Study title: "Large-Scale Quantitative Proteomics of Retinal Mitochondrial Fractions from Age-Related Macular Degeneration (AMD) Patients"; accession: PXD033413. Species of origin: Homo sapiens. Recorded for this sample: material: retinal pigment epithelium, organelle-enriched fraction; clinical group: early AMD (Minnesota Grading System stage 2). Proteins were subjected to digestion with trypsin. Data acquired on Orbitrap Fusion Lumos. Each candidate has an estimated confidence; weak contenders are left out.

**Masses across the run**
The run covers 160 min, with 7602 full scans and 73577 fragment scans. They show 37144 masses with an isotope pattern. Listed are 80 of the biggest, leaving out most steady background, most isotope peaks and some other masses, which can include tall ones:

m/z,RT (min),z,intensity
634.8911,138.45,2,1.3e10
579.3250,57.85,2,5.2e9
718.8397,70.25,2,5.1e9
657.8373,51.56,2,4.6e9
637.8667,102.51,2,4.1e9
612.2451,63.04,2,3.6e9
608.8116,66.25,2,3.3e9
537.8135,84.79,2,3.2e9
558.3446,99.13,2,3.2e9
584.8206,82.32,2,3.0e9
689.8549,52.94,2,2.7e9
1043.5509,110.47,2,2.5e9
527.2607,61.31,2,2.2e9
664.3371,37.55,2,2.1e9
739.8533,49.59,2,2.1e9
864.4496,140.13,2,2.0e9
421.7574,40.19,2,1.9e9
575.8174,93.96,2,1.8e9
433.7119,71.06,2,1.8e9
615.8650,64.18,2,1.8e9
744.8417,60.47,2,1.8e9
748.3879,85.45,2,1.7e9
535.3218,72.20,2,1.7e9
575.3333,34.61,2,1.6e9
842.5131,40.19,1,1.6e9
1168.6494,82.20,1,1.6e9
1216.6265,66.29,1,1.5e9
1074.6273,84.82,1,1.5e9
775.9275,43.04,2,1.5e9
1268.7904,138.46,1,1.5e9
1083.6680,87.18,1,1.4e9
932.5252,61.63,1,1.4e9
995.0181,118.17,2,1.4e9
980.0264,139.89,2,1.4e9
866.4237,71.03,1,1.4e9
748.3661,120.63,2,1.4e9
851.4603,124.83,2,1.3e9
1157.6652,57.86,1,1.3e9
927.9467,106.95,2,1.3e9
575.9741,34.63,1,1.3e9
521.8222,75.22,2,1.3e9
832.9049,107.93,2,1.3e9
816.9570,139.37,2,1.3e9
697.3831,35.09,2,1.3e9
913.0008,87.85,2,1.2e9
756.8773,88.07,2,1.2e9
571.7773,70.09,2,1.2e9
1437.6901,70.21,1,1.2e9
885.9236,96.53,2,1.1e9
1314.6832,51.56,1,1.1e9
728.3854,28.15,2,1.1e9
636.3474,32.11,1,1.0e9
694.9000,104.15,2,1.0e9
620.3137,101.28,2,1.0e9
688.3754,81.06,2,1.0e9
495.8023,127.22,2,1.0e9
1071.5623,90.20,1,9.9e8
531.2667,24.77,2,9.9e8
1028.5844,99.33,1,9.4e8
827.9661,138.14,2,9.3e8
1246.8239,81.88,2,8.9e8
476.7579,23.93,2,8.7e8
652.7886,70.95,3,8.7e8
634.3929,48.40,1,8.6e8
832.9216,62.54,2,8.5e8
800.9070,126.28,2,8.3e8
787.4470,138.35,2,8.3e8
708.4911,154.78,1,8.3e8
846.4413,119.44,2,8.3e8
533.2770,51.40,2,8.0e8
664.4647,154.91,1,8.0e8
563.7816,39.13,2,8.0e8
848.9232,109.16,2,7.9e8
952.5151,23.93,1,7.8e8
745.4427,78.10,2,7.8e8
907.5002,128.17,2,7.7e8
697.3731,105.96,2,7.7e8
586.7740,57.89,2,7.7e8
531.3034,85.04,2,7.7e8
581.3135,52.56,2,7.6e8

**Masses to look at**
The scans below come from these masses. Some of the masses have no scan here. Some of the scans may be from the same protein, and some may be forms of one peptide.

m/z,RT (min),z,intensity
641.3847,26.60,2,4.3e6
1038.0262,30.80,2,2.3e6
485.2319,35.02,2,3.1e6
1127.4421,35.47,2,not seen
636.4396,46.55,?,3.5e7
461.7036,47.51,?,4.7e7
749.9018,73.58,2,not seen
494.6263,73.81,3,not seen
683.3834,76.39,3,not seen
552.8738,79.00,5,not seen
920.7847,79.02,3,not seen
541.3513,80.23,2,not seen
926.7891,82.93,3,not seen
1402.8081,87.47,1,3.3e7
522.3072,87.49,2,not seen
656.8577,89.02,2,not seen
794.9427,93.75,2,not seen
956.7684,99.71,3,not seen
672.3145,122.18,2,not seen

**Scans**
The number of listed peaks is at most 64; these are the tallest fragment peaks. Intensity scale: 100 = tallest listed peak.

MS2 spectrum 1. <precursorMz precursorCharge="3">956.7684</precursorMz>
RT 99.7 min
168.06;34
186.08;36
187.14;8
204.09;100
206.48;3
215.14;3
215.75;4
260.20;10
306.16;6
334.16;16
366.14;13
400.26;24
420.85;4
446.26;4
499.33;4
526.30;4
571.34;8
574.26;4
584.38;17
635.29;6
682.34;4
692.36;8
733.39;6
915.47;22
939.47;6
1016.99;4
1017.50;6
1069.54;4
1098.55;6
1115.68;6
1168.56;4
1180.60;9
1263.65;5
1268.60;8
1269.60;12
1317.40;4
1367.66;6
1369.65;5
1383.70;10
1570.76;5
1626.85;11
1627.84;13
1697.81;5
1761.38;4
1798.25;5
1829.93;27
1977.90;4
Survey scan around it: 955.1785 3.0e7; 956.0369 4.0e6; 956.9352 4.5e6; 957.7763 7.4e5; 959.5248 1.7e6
Matches:
1. FWLPHNVTWADLK carrying about 1241 Da of N-glycan of unsettled composition (confidence 0.90)
Assigned peaks: 168.06 -> ox HexNAc-2H2O, 186.08 -> ox HexNAc-H2O, 204.09 -> ox HexNAc, 260.20 -> y2, 306.16 -> a2, 334.16 -> b2, 366.14 -> ox HexHexNAc, 446.26 -> y4, 733.39 -> y6, 915.47 -> Y1²⁺, 1180.60 -> y10, 1367.66 -> b11, 1626.85 -> Y0, 1627.84 -> Y0+i, 1829.93 -> Y1

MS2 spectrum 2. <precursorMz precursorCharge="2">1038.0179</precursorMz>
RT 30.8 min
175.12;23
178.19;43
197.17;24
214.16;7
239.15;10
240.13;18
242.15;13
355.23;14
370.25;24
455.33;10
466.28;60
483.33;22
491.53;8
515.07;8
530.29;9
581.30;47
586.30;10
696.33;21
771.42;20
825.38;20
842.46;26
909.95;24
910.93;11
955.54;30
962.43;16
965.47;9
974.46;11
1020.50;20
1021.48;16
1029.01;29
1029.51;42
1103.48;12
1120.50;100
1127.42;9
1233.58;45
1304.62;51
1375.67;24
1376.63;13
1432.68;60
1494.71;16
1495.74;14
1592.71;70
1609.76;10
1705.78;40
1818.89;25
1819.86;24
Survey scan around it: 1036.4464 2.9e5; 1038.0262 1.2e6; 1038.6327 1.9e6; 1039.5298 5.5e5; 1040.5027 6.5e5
Matches:
1. KQLLC(cam)GAAIGTHEDDKYR (confidence 0.99)
Assigned peaks: 175.12 -> y1, 214.16 -> internal QL-CO, 239.15 -> b2-H2O, 240.13 -> b2-NH3, 242.15 -> internal QL, 355.23 -> internal QLL, 370.25 -> b3, 455.33 -> a4, 466.28 -> y3, 483.33 -> b4, 581.30 -> y4, 696.33 -> y5, 771.42 -> b7, 825.38 -> y6, 842.46 -> b8, 909.95 -> y16²⁺, 955.54 -> b9, 962.43 -> y7, 965.47 -> y17-NH3²⁺, 1029.01 -> p-H2O²⁺, 1029.51 -> p-NH3²⁺, 1103.48 -> y9-NH3, 1120.50 -> y9, 1233.58 -> y10, 1304.62 -> y11, 1375.67 -> y12, 1432.68 -> y13, 1494.71 -> b14, 1592.71 -> y14, 1609.76 -> b15, 1705.78 -> y15, 1818.89 -> y16

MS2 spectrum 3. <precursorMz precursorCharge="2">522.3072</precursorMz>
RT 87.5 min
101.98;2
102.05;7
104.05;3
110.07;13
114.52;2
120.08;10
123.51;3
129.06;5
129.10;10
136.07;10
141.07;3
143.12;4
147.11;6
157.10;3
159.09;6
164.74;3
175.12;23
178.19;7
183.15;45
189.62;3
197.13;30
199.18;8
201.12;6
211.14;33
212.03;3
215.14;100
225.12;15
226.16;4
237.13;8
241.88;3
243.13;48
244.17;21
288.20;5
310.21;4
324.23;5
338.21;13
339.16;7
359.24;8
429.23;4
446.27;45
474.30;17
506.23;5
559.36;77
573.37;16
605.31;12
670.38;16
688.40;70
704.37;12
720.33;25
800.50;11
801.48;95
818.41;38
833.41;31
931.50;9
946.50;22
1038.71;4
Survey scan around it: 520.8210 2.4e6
Matches:
1. EILELSALR (confidence 0.99)
Assigned peaks: 102.05 -> a1, 175.12 -> y1, 201.12 -> internal LS, 215.14 -> a2, 225.12 -> b2-H2O, 243.13 -> b2, 288.20 -> y2, 338.21 -> b3-H2O, 359.24 -> y3, 446.27 -> y4, 559.36 -> y5, 670.38 -> y6-H2O, 688.40 -> y6, 801.48 -> y7

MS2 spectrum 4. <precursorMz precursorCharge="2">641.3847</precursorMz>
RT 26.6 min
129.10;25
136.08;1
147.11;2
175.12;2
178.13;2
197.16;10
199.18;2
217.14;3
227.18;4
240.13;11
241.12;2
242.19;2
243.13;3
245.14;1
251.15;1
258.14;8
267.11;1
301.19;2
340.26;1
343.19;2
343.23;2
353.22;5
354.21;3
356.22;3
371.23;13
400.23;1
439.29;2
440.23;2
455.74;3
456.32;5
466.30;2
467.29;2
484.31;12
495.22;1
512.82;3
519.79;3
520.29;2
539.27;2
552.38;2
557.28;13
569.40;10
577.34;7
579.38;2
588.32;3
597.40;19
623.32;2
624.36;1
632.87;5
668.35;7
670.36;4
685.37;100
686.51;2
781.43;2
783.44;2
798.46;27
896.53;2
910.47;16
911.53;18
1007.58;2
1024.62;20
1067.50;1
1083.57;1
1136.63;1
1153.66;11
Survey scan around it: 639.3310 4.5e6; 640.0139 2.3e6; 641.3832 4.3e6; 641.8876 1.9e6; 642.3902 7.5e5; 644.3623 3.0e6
Matches:
1. KELLLPGNNRK (confidence 0.99)
Assigned peaks: 129.10 -> y1-H2O, 147.11 -> y1, 199.18 -> internal LL-CO, 227.18 -> internal LL, 240.13 -> b2-H2O, 241.12 -> b2-NH3, 243.13 -> internal EL, 258.14 -> b2, 340.26 -> internal LLL, 343.19 -> y6²⁺, 343.23 -> a3, 353.22 -> b3-H2O, 354.21 -> b3-NH3, 356.22 -> internal ELL, 371.23 -> b3, 400.23 -> y3-NH3, 456.32 -> a4, 466.30 -> b4-H2O, 484.31 -> b4, 512.82 -> y9²⁺, 539.27 -> internal PGNNR, 569.40 -> a5, 577.34 -> y10²⁺, 579.38 -> b5-H2O, 588.32 -> y5, 597.40 -> b5, 632.87 -> p-NH3²⁺, 668.35 -> y6-NH3, 685.37 -> y6, 781.43 -> y7-NH3, 798.46 -> y7, 1024.62 -> y9, 1136.63 -> y10-NH3, 1153.66 -> y10

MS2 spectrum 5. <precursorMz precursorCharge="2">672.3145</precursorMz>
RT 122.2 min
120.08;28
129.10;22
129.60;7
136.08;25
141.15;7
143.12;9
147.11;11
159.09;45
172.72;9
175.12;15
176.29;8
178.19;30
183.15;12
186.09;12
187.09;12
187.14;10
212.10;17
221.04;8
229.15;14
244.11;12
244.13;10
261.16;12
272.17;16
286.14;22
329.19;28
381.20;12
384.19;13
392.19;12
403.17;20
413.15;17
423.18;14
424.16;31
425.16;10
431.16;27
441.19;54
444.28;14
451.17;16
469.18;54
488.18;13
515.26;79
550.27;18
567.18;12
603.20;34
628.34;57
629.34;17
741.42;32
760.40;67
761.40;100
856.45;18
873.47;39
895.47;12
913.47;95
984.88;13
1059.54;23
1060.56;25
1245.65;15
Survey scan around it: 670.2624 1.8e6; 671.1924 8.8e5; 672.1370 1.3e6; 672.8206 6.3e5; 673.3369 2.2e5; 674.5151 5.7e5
Matches:
1. C(pyrocam)SSLGDLLGEGPR (confidence 0.70)
Assigned peaks: 175.12 -> y1, 272.17 -> y2, 286.14 -> internal LGD, 329.19 -> y3, 403.17 -> a4, 413.15 -> b4-H2O, 431.16 -> b4, 488.18 -> b5, 515.26 -> y5, 603.20 -> b6, 628.34 -> y6, 741.42 -> y7, 856.45 -> y8, 895.47 -> y9-H2O, 913.47 -> y9

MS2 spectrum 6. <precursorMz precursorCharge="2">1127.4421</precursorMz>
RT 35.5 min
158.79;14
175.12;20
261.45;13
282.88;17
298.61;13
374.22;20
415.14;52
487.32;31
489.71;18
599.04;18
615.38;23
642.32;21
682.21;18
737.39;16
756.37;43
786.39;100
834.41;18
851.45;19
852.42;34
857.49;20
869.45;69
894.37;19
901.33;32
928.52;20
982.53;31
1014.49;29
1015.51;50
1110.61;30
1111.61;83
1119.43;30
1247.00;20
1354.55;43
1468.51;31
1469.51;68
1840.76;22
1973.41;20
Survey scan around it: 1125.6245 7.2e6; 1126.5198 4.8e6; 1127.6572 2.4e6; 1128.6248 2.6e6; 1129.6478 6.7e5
Matches:
1. C(pyrocam)RDPHHDYC(cam)EDWPEAQR (confidence 0.40)
Assigned peaks: 175.12 -> y1, 374.22 -> y3, 415.14 -> b3, 786.39 -> y6, 901.33 -> b7, 1468.51 -> b11

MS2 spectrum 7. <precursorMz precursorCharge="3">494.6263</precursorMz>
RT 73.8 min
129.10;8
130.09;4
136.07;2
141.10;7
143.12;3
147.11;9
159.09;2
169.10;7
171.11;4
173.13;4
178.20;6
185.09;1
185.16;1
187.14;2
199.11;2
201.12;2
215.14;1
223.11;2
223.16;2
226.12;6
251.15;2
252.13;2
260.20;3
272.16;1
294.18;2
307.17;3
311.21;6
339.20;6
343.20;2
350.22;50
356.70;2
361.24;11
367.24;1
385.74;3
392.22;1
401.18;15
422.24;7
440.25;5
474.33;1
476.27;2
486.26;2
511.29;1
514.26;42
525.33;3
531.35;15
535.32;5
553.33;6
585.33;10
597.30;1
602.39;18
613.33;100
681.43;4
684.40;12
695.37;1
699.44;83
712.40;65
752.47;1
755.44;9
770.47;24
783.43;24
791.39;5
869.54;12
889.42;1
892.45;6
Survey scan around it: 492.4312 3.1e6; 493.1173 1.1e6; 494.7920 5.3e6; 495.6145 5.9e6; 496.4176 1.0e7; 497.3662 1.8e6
Matches:
1. REDLVVAPAGITLK (confidence 0.99)
Assigned peaks: 129.10 -> y1-H2O, 130.09 -> y1-NH3, 141.10 -> internal AP-CO, 143.12 -> internal VA-CO, 147.11 -> y1, 169.10 -> internal AP, 171.11 -> internal VA, 187.14 -> internal IT-CO, 215.14 -> internal IT, 226.12 -> internal PAG, 260.20 -> y2, 272.16 -> internal GIT, 307.17 -> b5²⁺, 339.20 -> internal VAPA, 343.20 -> internal AGIT, 350.22 -> y7²⁺, 356.70 -> b6²⁺, 361.24 -> y3, 385.74 -> y8²⁺, 392.22 -> b7²⁺, 401.18 -> b3, 440.25 -> internal PAGIT, 474.33 -> y4, 476.27 -> b9²⁺, 486.26 -> a4, 514.26 -> b4, 531.35 -> y5, 553.33 -> internal PAGITL, 585.33 -> a5, 602.39 -> y6, 613.33 -> b5, 681.43 -> y7-H2O, 684.40 -> a6, 695.37 -> b6-NH3, 699.44 -> y7, 712.40 -> b6, 752.47 -> y8-H2O, 755.44 -> a7, 770.47 -> y8, 783.43 -> b7, 869.54 -> y9

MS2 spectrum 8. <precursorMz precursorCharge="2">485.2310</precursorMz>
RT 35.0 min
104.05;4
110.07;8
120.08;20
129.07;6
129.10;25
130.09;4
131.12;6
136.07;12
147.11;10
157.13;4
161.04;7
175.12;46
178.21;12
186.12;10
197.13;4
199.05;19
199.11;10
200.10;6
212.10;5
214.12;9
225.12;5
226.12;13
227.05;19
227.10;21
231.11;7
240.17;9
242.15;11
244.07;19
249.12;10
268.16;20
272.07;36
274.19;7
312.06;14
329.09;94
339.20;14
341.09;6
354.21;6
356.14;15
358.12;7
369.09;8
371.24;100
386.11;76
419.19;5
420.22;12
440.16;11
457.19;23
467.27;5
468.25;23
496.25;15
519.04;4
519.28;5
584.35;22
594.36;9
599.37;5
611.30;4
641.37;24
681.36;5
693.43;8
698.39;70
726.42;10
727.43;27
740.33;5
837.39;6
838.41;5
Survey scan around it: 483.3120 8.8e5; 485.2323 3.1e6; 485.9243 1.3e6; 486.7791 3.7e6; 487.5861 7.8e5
Matches:
1. C(cam)Q(-nh3)GGVNPVR (confidence 0.90)
Assigned peaks: 175.12 -> y1, 186.12 -> internal VN-CO, 197.13 -> internal PV, 212.10 -> internal NP, 214.12 -> internal VN, 244.07 -> a2, 272.07 -> b2, 274.19 -> y2, 312.06 -> b3-NH3, 329.09 -> b3, 354.21 -> y3-NH3, 358.12 -> a4, 369.09 -> b4-NH3, 371.24 -> y3, 386.11 -> b4, 467.27 -> y4-H2O, 468.25 -> y4-NH3, 584.35 -> y5, 641.37 -> y6, 681.36 -> y7-NH3, 698.39 -> y7

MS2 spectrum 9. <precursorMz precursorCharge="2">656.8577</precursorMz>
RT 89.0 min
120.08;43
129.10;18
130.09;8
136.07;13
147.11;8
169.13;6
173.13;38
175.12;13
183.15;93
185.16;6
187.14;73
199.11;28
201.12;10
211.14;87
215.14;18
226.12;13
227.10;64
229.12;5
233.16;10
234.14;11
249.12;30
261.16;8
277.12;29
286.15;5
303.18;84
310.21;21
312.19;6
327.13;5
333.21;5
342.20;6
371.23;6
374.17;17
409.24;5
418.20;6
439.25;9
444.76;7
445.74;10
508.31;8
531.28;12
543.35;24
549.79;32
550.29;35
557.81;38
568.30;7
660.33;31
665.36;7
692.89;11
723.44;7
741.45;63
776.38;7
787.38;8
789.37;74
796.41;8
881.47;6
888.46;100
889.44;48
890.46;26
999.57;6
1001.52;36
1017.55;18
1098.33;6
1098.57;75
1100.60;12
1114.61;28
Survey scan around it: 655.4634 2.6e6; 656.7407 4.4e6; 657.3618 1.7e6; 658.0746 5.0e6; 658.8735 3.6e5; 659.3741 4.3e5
Matches:
1. TLPLVEEIDQR (confidence 0.99)
Assigned peaks: 175.12 -> y1, 187.14 -> a2, 215.14 -> b2, 286.15 -> y2-NH3, 303.18 -> y2, 310.21 -> internal PLV, 312.19 -> b3, 342.20 -> internal LVE, 418.20 -> y3, 439.25 -> internal PLVE, 531.28 -> y4, 549.79 -> y9²⁺, 550.29 -> y9²⁺+i, 568.30 -> internal PLVEE, 660.33 -> y5, 789.37 -> y6, 1001.52 -> y8, 1098.57 -> y9

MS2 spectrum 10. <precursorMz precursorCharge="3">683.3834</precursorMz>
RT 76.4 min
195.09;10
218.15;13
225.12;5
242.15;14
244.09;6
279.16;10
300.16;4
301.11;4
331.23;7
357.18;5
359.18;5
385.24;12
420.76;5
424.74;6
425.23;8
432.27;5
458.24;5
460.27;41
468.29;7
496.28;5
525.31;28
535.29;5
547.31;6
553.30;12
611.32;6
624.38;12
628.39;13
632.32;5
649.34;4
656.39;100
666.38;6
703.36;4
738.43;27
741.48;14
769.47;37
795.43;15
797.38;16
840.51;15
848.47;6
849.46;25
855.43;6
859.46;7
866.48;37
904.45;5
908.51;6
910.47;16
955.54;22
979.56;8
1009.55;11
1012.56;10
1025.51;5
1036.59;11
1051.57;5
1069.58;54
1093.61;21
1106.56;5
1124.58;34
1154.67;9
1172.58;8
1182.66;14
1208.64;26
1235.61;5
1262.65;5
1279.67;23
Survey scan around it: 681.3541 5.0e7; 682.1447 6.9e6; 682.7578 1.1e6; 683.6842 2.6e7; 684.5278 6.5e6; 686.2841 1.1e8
Matches:
1. RFGVPVIADGGIQNVGHIAK (confidence 0.99)
Assigned peaks: 195.09 -> internal GH, 218.15 -> y2, 244.09 -> internal ADG, 279.16 -> b5²⁺, 300.16 -> internal IAD, 301.11 -> internal ADGG, 331.23 -> y3, 385.24 -> b7²⁺, 420.76 -> b8²⁺, 425.23 -> y8-NH3²⁺, 432.27 -> a4, 460.27 -> b4, 468.29 -> y4, 496.28 -> internal PVIAD, 525.31 -> y5, 535.29 -> b11²⁺, 547.31 -> y11²⁺, 624.38 -> y6, 628.39 -> a6, 656.39 -> b6, 738.43 -> y7, 741.48 -> a7, 769.47 -> b7, 840.51 -> b8, 849.46 -> y8-NH3, 859.46 -> b17²⁺, 866.48 -> y8, 955.54 -> b9, 979.56 -> y9, 1012.56 -> b10, 1036.59 -> y10, 1051.57 -> b11-H2O, 1069.58 -> b11, 1093.61 -> y11, 1154.67 -> a12, 1182.66 -> b12, 1208.64 -> y12, 1262.65 -> y13-NH3, 1279.67 -> y13
Apparently also in the isolation window: IQDTIEITGTFK [z=2] - 242.15 -> b2, 357.18 -> b3, 553.30 -> y5, 666.38 -> y6, 795.43 -> y7, 908.51 -> y8, 1009.55 -> y9, 1124.58 -> y10

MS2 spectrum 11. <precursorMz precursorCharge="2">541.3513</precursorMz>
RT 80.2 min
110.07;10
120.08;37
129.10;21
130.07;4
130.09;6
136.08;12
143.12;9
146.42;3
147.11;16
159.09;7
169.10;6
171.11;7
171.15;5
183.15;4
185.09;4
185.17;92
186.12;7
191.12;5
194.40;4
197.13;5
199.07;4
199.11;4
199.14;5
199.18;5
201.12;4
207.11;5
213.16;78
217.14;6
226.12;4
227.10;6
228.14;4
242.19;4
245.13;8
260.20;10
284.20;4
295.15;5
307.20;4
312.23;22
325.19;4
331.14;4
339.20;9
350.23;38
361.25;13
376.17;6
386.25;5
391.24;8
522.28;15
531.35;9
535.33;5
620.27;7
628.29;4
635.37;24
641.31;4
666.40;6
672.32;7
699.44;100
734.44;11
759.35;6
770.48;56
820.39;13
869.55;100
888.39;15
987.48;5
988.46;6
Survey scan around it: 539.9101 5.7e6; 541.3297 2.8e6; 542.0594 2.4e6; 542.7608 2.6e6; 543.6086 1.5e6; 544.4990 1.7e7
Compared with scan 7, the neutral mass is about 400.17 Da lighter. The peaks in common include that scan's y1, y2, y3, y5, y7, y7²⁺, y8 and y9. Moved by the same mass: scan 7's b5 to 213.16 (b2 here), b6 to 312.23 (b3 here).
Matches:
1. LVVAPAGITLK (confidence 0.99)
Assigned peaks: 129.10 -> y1-H2O, 130.09 -> y1-NH3, 143.12 -> internal VA-CO, 147.11 -> y1, 169.10 -> internal AP, 171.11 -> internal VA, 171.15 -> internal VV-CO, 185.17 -> a2, 199.14 -> internal VV, 213.16 -> b2, 226.12 -> internal PAG, 242.19 -> y2-H2O, 260.20 -> y2, 312.23 -> b3, 339.20 -> internal VAPA, 350.23 -> y7²⁺, 361.25 -> y3, 531.35 -> y5, 699.44 -> y7, 770.48 -> y8, 869.55 -> y9

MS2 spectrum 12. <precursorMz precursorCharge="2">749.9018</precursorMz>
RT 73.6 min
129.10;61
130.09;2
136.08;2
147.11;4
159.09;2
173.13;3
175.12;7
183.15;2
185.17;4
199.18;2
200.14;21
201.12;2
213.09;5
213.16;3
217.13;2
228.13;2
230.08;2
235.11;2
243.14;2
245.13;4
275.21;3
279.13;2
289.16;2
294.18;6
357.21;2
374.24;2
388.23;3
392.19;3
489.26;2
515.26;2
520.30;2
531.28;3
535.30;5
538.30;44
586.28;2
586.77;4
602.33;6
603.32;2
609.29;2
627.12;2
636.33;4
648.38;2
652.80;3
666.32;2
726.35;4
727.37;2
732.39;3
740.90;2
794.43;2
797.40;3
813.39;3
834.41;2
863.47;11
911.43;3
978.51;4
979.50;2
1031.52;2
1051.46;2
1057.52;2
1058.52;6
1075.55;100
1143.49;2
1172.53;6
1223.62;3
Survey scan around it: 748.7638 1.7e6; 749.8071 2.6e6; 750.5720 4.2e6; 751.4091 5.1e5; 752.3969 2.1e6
Matches:
1. (pyro)-QLAKPDNTLFVNR (confidence 0.99)
Assigned peaks: 175.12 -> y1, 279.13 -> b3-NH3, 289.16 -> y2, 388.23 -> y3, 535.30 -> y4, 602.33 -> y10²⁺, 636.33 -> b6, 648.38 -> y5, 740.90 -> p-H2O²⁺, 863.47 -> y7, 978.51 -> y8, 1058.52 -> y9-NH3, 1075.55 -> y9

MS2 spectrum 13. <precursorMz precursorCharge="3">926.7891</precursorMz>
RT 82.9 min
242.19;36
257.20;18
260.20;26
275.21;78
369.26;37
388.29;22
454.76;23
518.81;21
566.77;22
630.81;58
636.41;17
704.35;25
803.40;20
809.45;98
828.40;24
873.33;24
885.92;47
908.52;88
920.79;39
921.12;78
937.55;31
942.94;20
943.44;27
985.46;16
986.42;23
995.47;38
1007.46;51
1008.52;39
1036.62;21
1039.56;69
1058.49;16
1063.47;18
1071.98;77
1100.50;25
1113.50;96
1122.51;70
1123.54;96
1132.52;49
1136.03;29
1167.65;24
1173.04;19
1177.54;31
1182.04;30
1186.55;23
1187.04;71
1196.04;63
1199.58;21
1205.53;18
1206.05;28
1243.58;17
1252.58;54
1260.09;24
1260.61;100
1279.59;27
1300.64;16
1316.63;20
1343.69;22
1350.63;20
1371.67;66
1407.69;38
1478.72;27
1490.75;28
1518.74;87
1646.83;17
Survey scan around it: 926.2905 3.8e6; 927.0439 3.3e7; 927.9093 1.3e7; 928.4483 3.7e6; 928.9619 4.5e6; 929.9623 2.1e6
Matches:
1. LVRPEVDVMC(cam)TAFHDNEETFLKK (confidence 0.99)
Assigned peaks: 242.19 -> internal LK, 257.20 -> y2-H2O, 275.21 -> y2, 369.26 -> b3, 388.29 -> y3, 454.76 -> b8²⁺, 630.81 -> y10²⁺, 636.41 -> y5, 704.35 -> y11²⁺, 809.45 -> b7, 828.40 -> b14²⁺, 885.92 -> b15²⁺, 908.52 -> b8, 920.79 -> p-H2O³⁺, 921.12 -> p-NH3³⁺, 942.94 -> b16²⁺, 943.44 -> b16²⁺+i, 985.46 -> y16²⁺, 1007.46 -> b17²⁺, 1039.56 -> b9, 1063.47 -> b18-NH3²⁺, 1071.98 -> b18²⁺, 1113.50 -> b19-H2O²⁺, 1122.51 -> b19²⁺, 1187.04 -> b20-H2O²⁺, 1196.04 -> b20²⁺, 1199.58 -> b10, 1243.58 -> y10-NH3, 1252.58 -> b21²⁺, 1260.61 -> y10, 1300.64 -> b11, 1316.63 -> b22²⁺, 1371.67 -> b12, 1407.69 -> y11, 1478.72 -> y12, 1490.75 -> a13, 1518.74 -> b13

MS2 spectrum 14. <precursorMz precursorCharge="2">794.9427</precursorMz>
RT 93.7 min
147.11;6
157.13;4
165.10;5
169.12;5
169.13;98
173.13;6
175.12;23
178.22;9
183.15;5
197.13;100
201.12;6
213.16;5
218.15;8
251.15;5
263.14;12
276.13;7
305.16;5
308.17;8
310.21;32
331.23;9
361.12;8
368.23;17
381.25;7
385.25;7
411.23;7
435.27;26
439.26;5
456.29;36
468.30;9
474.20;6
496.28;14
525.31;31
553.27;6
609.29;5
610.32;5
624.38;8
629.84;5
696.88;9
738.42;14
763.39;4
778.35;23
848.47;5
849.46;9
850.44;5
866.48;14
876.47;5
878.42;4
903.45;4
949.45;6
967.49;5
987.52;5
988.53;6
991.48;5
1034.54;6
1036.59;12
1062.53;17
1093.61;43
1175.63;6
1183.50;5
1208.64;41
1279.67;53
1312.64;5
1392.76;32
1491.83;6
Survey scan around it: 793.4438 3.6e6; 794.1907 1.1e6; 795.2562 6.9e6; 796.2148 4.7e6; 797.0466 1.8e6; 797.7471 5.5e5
Relative to scan 10, this peptide measures about 459.26 Da lighter. Recurring here: that scan's y5, y6, y7, y8, y10, y11, y12 and y13. Shifted by that mass: scan 10's b6 to 197.13 (b2 here), b7 to 310.21 (b3 here), b8 to 381.25 (b4 here), b9 to 496.28 (b5 here), b11 to 610.32 (b7 here).
Matches:
1. PVIADGGIQNVGHIAK (confidence 0.99)
Assigned peaks: 147.11 -> y1, 169.13 -> a2, 197.13 -> b2, 201.12 -> y2-NH3, 213.16 -> internal VI, 218.15 -> y2, 251.15 -> internal HI, 308.17 -> internal GHI, 310.21 -> b3, 331.23 -> y3, 381.25 -> b4, 468.30 -> y4, 496.28 -> b5, 525.31 -> y5, 610.32 -> b7, 624.38 -> y6, 629.84 -> b13²⁺, 696.88 -> y14²⁺, 738.42 -> y7, 849.46 -> y8-NH3, 866.48 -> y8, 1036.59 -> y10, 1093.61 -> y11, 1208.64 -> y12, 1279.67 -> y13, 1392.76 -> y14, 1491.83 -> y15

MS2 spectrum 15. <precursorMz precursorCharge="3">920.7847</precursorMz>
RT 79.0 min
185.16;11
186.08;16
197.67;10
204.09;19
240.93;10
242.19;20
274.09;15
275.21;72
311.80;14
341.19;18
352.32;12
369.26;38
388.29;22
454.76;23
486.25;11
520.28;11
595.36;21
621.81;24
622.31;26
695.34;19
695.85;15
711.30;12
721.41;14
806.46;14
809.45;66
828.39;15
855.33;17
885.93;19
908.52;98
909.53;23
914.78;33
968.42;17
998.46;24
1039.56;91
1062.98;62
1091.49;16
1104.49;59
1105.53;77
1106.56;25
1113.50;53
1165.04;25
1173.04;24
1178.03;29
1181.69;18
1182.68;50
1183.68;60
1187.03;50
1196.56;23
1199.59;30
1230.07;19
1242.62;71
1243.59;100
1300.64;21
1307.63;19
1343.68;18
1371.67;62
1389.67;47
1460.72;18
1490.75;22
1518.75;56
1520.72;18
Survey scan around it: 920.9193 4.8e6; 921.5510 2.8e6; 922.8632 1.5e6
Relative to scan 13, the neutral mass is about 18.01 Da lighter. Recurring here: that scan's b9, b10, b11, b12, b13, b14²⁺, y2 and y3. Moved by the same mass, divided by the ion's charge: scan 13's b17²⁺ to 998.46, b18²⁺ to 1062.98, b19²⁺ to 1113.50, b20²⁺ to 1187.03, b21²⁺ to 1243.59.
Matches:
1. LVRPEVDVMC(cam)TAFHD(-h2o)NEETFLKK (confidence 0.70)
2. LVRPEVDVMC(cam)TAFHDNE(-h2o)ETFLKK (confidence 0.15)
Assigned peaks (best match): 185.16 -> a2, 242.19 -> internal LK, 275.21 -> y2, 369.26 -> b3, 388.29 -> y3, 454.76 -> b8²⁺, 520.28 -> b9²⁺, 595.36 -> b5, 621.81 -> y10²⁺, 622.31 -> y10²⁺+i, 695.34 -> y11²⁺, 809.45 -> b7, 828.39 -> b14²⁺, 908.52 -> b8, 914.78 -> p-H2O³⁺, 998.46 -> b17²⁺, 1039.56 -> b9, 1062.98 -> b18²⁺, 1104.49 -> b19-H2O²⁺, 1113.50 -> b19²⁺, 1178.03 -> b20-H2O²⁺, 1187.03 -> b20²⁺, 1196.56 -> y20²⁺, 1199.59 -> b10, 1242.62 -> y10, 1243.59 -> b21²⁺, 1300.64 -> b11, 1307.63 -> b22²⁺, 1343.68 -> a12, 1371.67 -> b12, 1389.67 -> y11, 1460.72 -> y12, 1490.75 -> a13, 1518.75 -> b13

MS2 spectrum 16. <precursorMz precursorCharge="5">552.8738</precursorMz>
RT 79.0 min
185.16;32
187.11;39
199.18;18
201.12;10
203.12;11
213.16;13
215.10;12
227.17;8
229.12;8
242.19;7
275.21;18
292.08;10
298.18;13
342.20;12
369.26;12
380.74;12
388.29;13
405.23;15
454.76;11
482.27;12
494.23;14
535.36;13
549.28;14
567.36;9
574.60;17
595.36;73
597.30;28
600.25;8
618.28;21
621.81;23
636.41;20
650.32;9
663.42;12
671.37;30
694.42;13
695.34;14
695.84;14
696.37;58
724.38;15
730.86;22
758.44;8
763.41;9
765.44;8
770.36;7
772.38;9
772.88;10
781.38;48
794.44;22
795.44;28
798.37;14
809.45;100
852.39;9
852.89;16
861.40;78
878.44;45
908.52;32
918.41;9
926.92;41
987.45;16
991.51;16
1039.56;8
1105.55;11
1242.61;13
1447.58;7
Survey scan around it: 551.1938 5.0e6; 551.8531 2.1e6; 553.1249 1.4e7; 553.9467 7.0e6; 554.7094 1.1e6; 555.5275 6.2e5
Relative to scan 13, the neutral mass is about 18.01 Da lighter. Shared peaks include that scan's b3, b7, b8, b8²⁺, b9, y2, y3 and y5. Shifted by that mass, divided by the ion's charge: that scan's y10 to 1242.61, y10²⁺ to 621.81, y11²⁺ to 695.34.
Matches:
1. LVRPEVDVMC(cam)TAFHD(-h2o)NEETFLKK (confidence 0.85)
Assigned peaks: 185.16 -> a2, 187.11 -> internal VD-CO, 201.12 -> internal EV-CO, 213.16 -> b2, 215.10 -> internal VD, 229.12 -> internal EV, 242.19 -> internal LK, 275.21 -> y2, 292.08 -> internal MC(cam), 298.18 -> b5²⁺, 369.26 -> b3, 388.29 -> y3, 405.23 -> b7²⁺, 454.76 -> b8²⁺, 482.27 -> internal VRPE, 535.36 -> y4, 549.28 -> p-H2O⁵⁺, 567.36 -> a5, 574.60 -> y14³⁺, 595.36 -> b5, 618.28 -> y15³⁺, 621.81 -> y10²⁺, 636.41 -> y5, 694.42 -> b6, 695.34 -> y11²⁺, 695.84 -> y11²⁺+i, 730.86 -> y12²⁺, 765.44 -> y6, 772.38 -> y13-H2O²⁺, 772.88 -> y13-H2O²⁺+i, 781.38 -> y13²⁺, 809.45 -> b7, 852.39 -> y14-H2O²⁺, 852.89 -> y14-NH3²⁺, 861.40 -> y14²⁺, 908.52 -> b8, 918.41 -> y15-NH3²⁺, 926.92 -> y15²⁺, 991.51 -> y8-NH3, 1039.56 -> b9, 1105.55 -> y9, 1242.61 -> y10

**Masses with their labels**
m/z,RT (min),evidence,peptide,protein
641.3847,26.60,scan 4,KELLLPGNNRK,ICAM1
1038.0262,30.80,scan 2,KQLLC(cam)GAAIGTHEDDKYR,IMPDH2
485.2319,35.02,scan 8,C(cam)Q(-nh3)GGVNPVR,SORT1
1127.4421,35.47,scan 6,C(pyrocam)RDPHHDYC(cam)EDWPEAQR (only a guess),"EMC8, if the peptide is right"
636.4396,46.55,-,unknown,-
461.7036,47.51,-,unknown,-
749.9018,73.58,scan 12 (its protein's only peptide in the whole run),(pyro)-QLAKPDNTLFVNR,VPS8 (rests on one peptide)
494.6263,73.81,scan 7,REDLVVAPAGITLK,IMPDH2
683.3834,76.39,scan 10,RFGVPVIADGGIQNVGHIAK,IMPDH2
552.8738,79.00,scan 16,LVRPEVDVMC(cam)TAFHD(-h2o)NEETFLKK,ALB
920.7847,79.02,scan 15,LVRPEVDVMC(cam)TAFHD(-h2o)NEETFLKK (site uncertain),ALB
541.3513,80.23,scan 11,LVVAPAGITLK,IMPDH2
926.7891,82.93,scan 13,LVRPEVDVMC(cam)TAFHDNEETFLKK,ALB
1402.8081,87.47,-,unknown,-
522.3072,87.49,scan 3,EILELSALR,TBC1D2B
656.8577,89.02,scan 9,TLPLVEEIDQR,FICD
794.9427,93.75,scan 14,PVIADGGIQNVGHIAK,IMPDH2
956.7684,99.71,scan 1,"FWLPHNVTWADLK, glycosylated (about 1241 Da of glycan, composition uncertain)",CERS6
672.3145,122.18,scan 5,C(pyrocam)SSLGDLLGEGPR (uncertain),"PLEKHO2, if the peptide is right"

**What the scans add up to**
- Scans 2, 7, 10, 11 and 14: 5 peptides of Inosine-5'-monophosphate dehydrogenase 2 (IMPDH2, P12268). These scans cover residues 182-195, 242-259 and 356-375 of its 514 residues.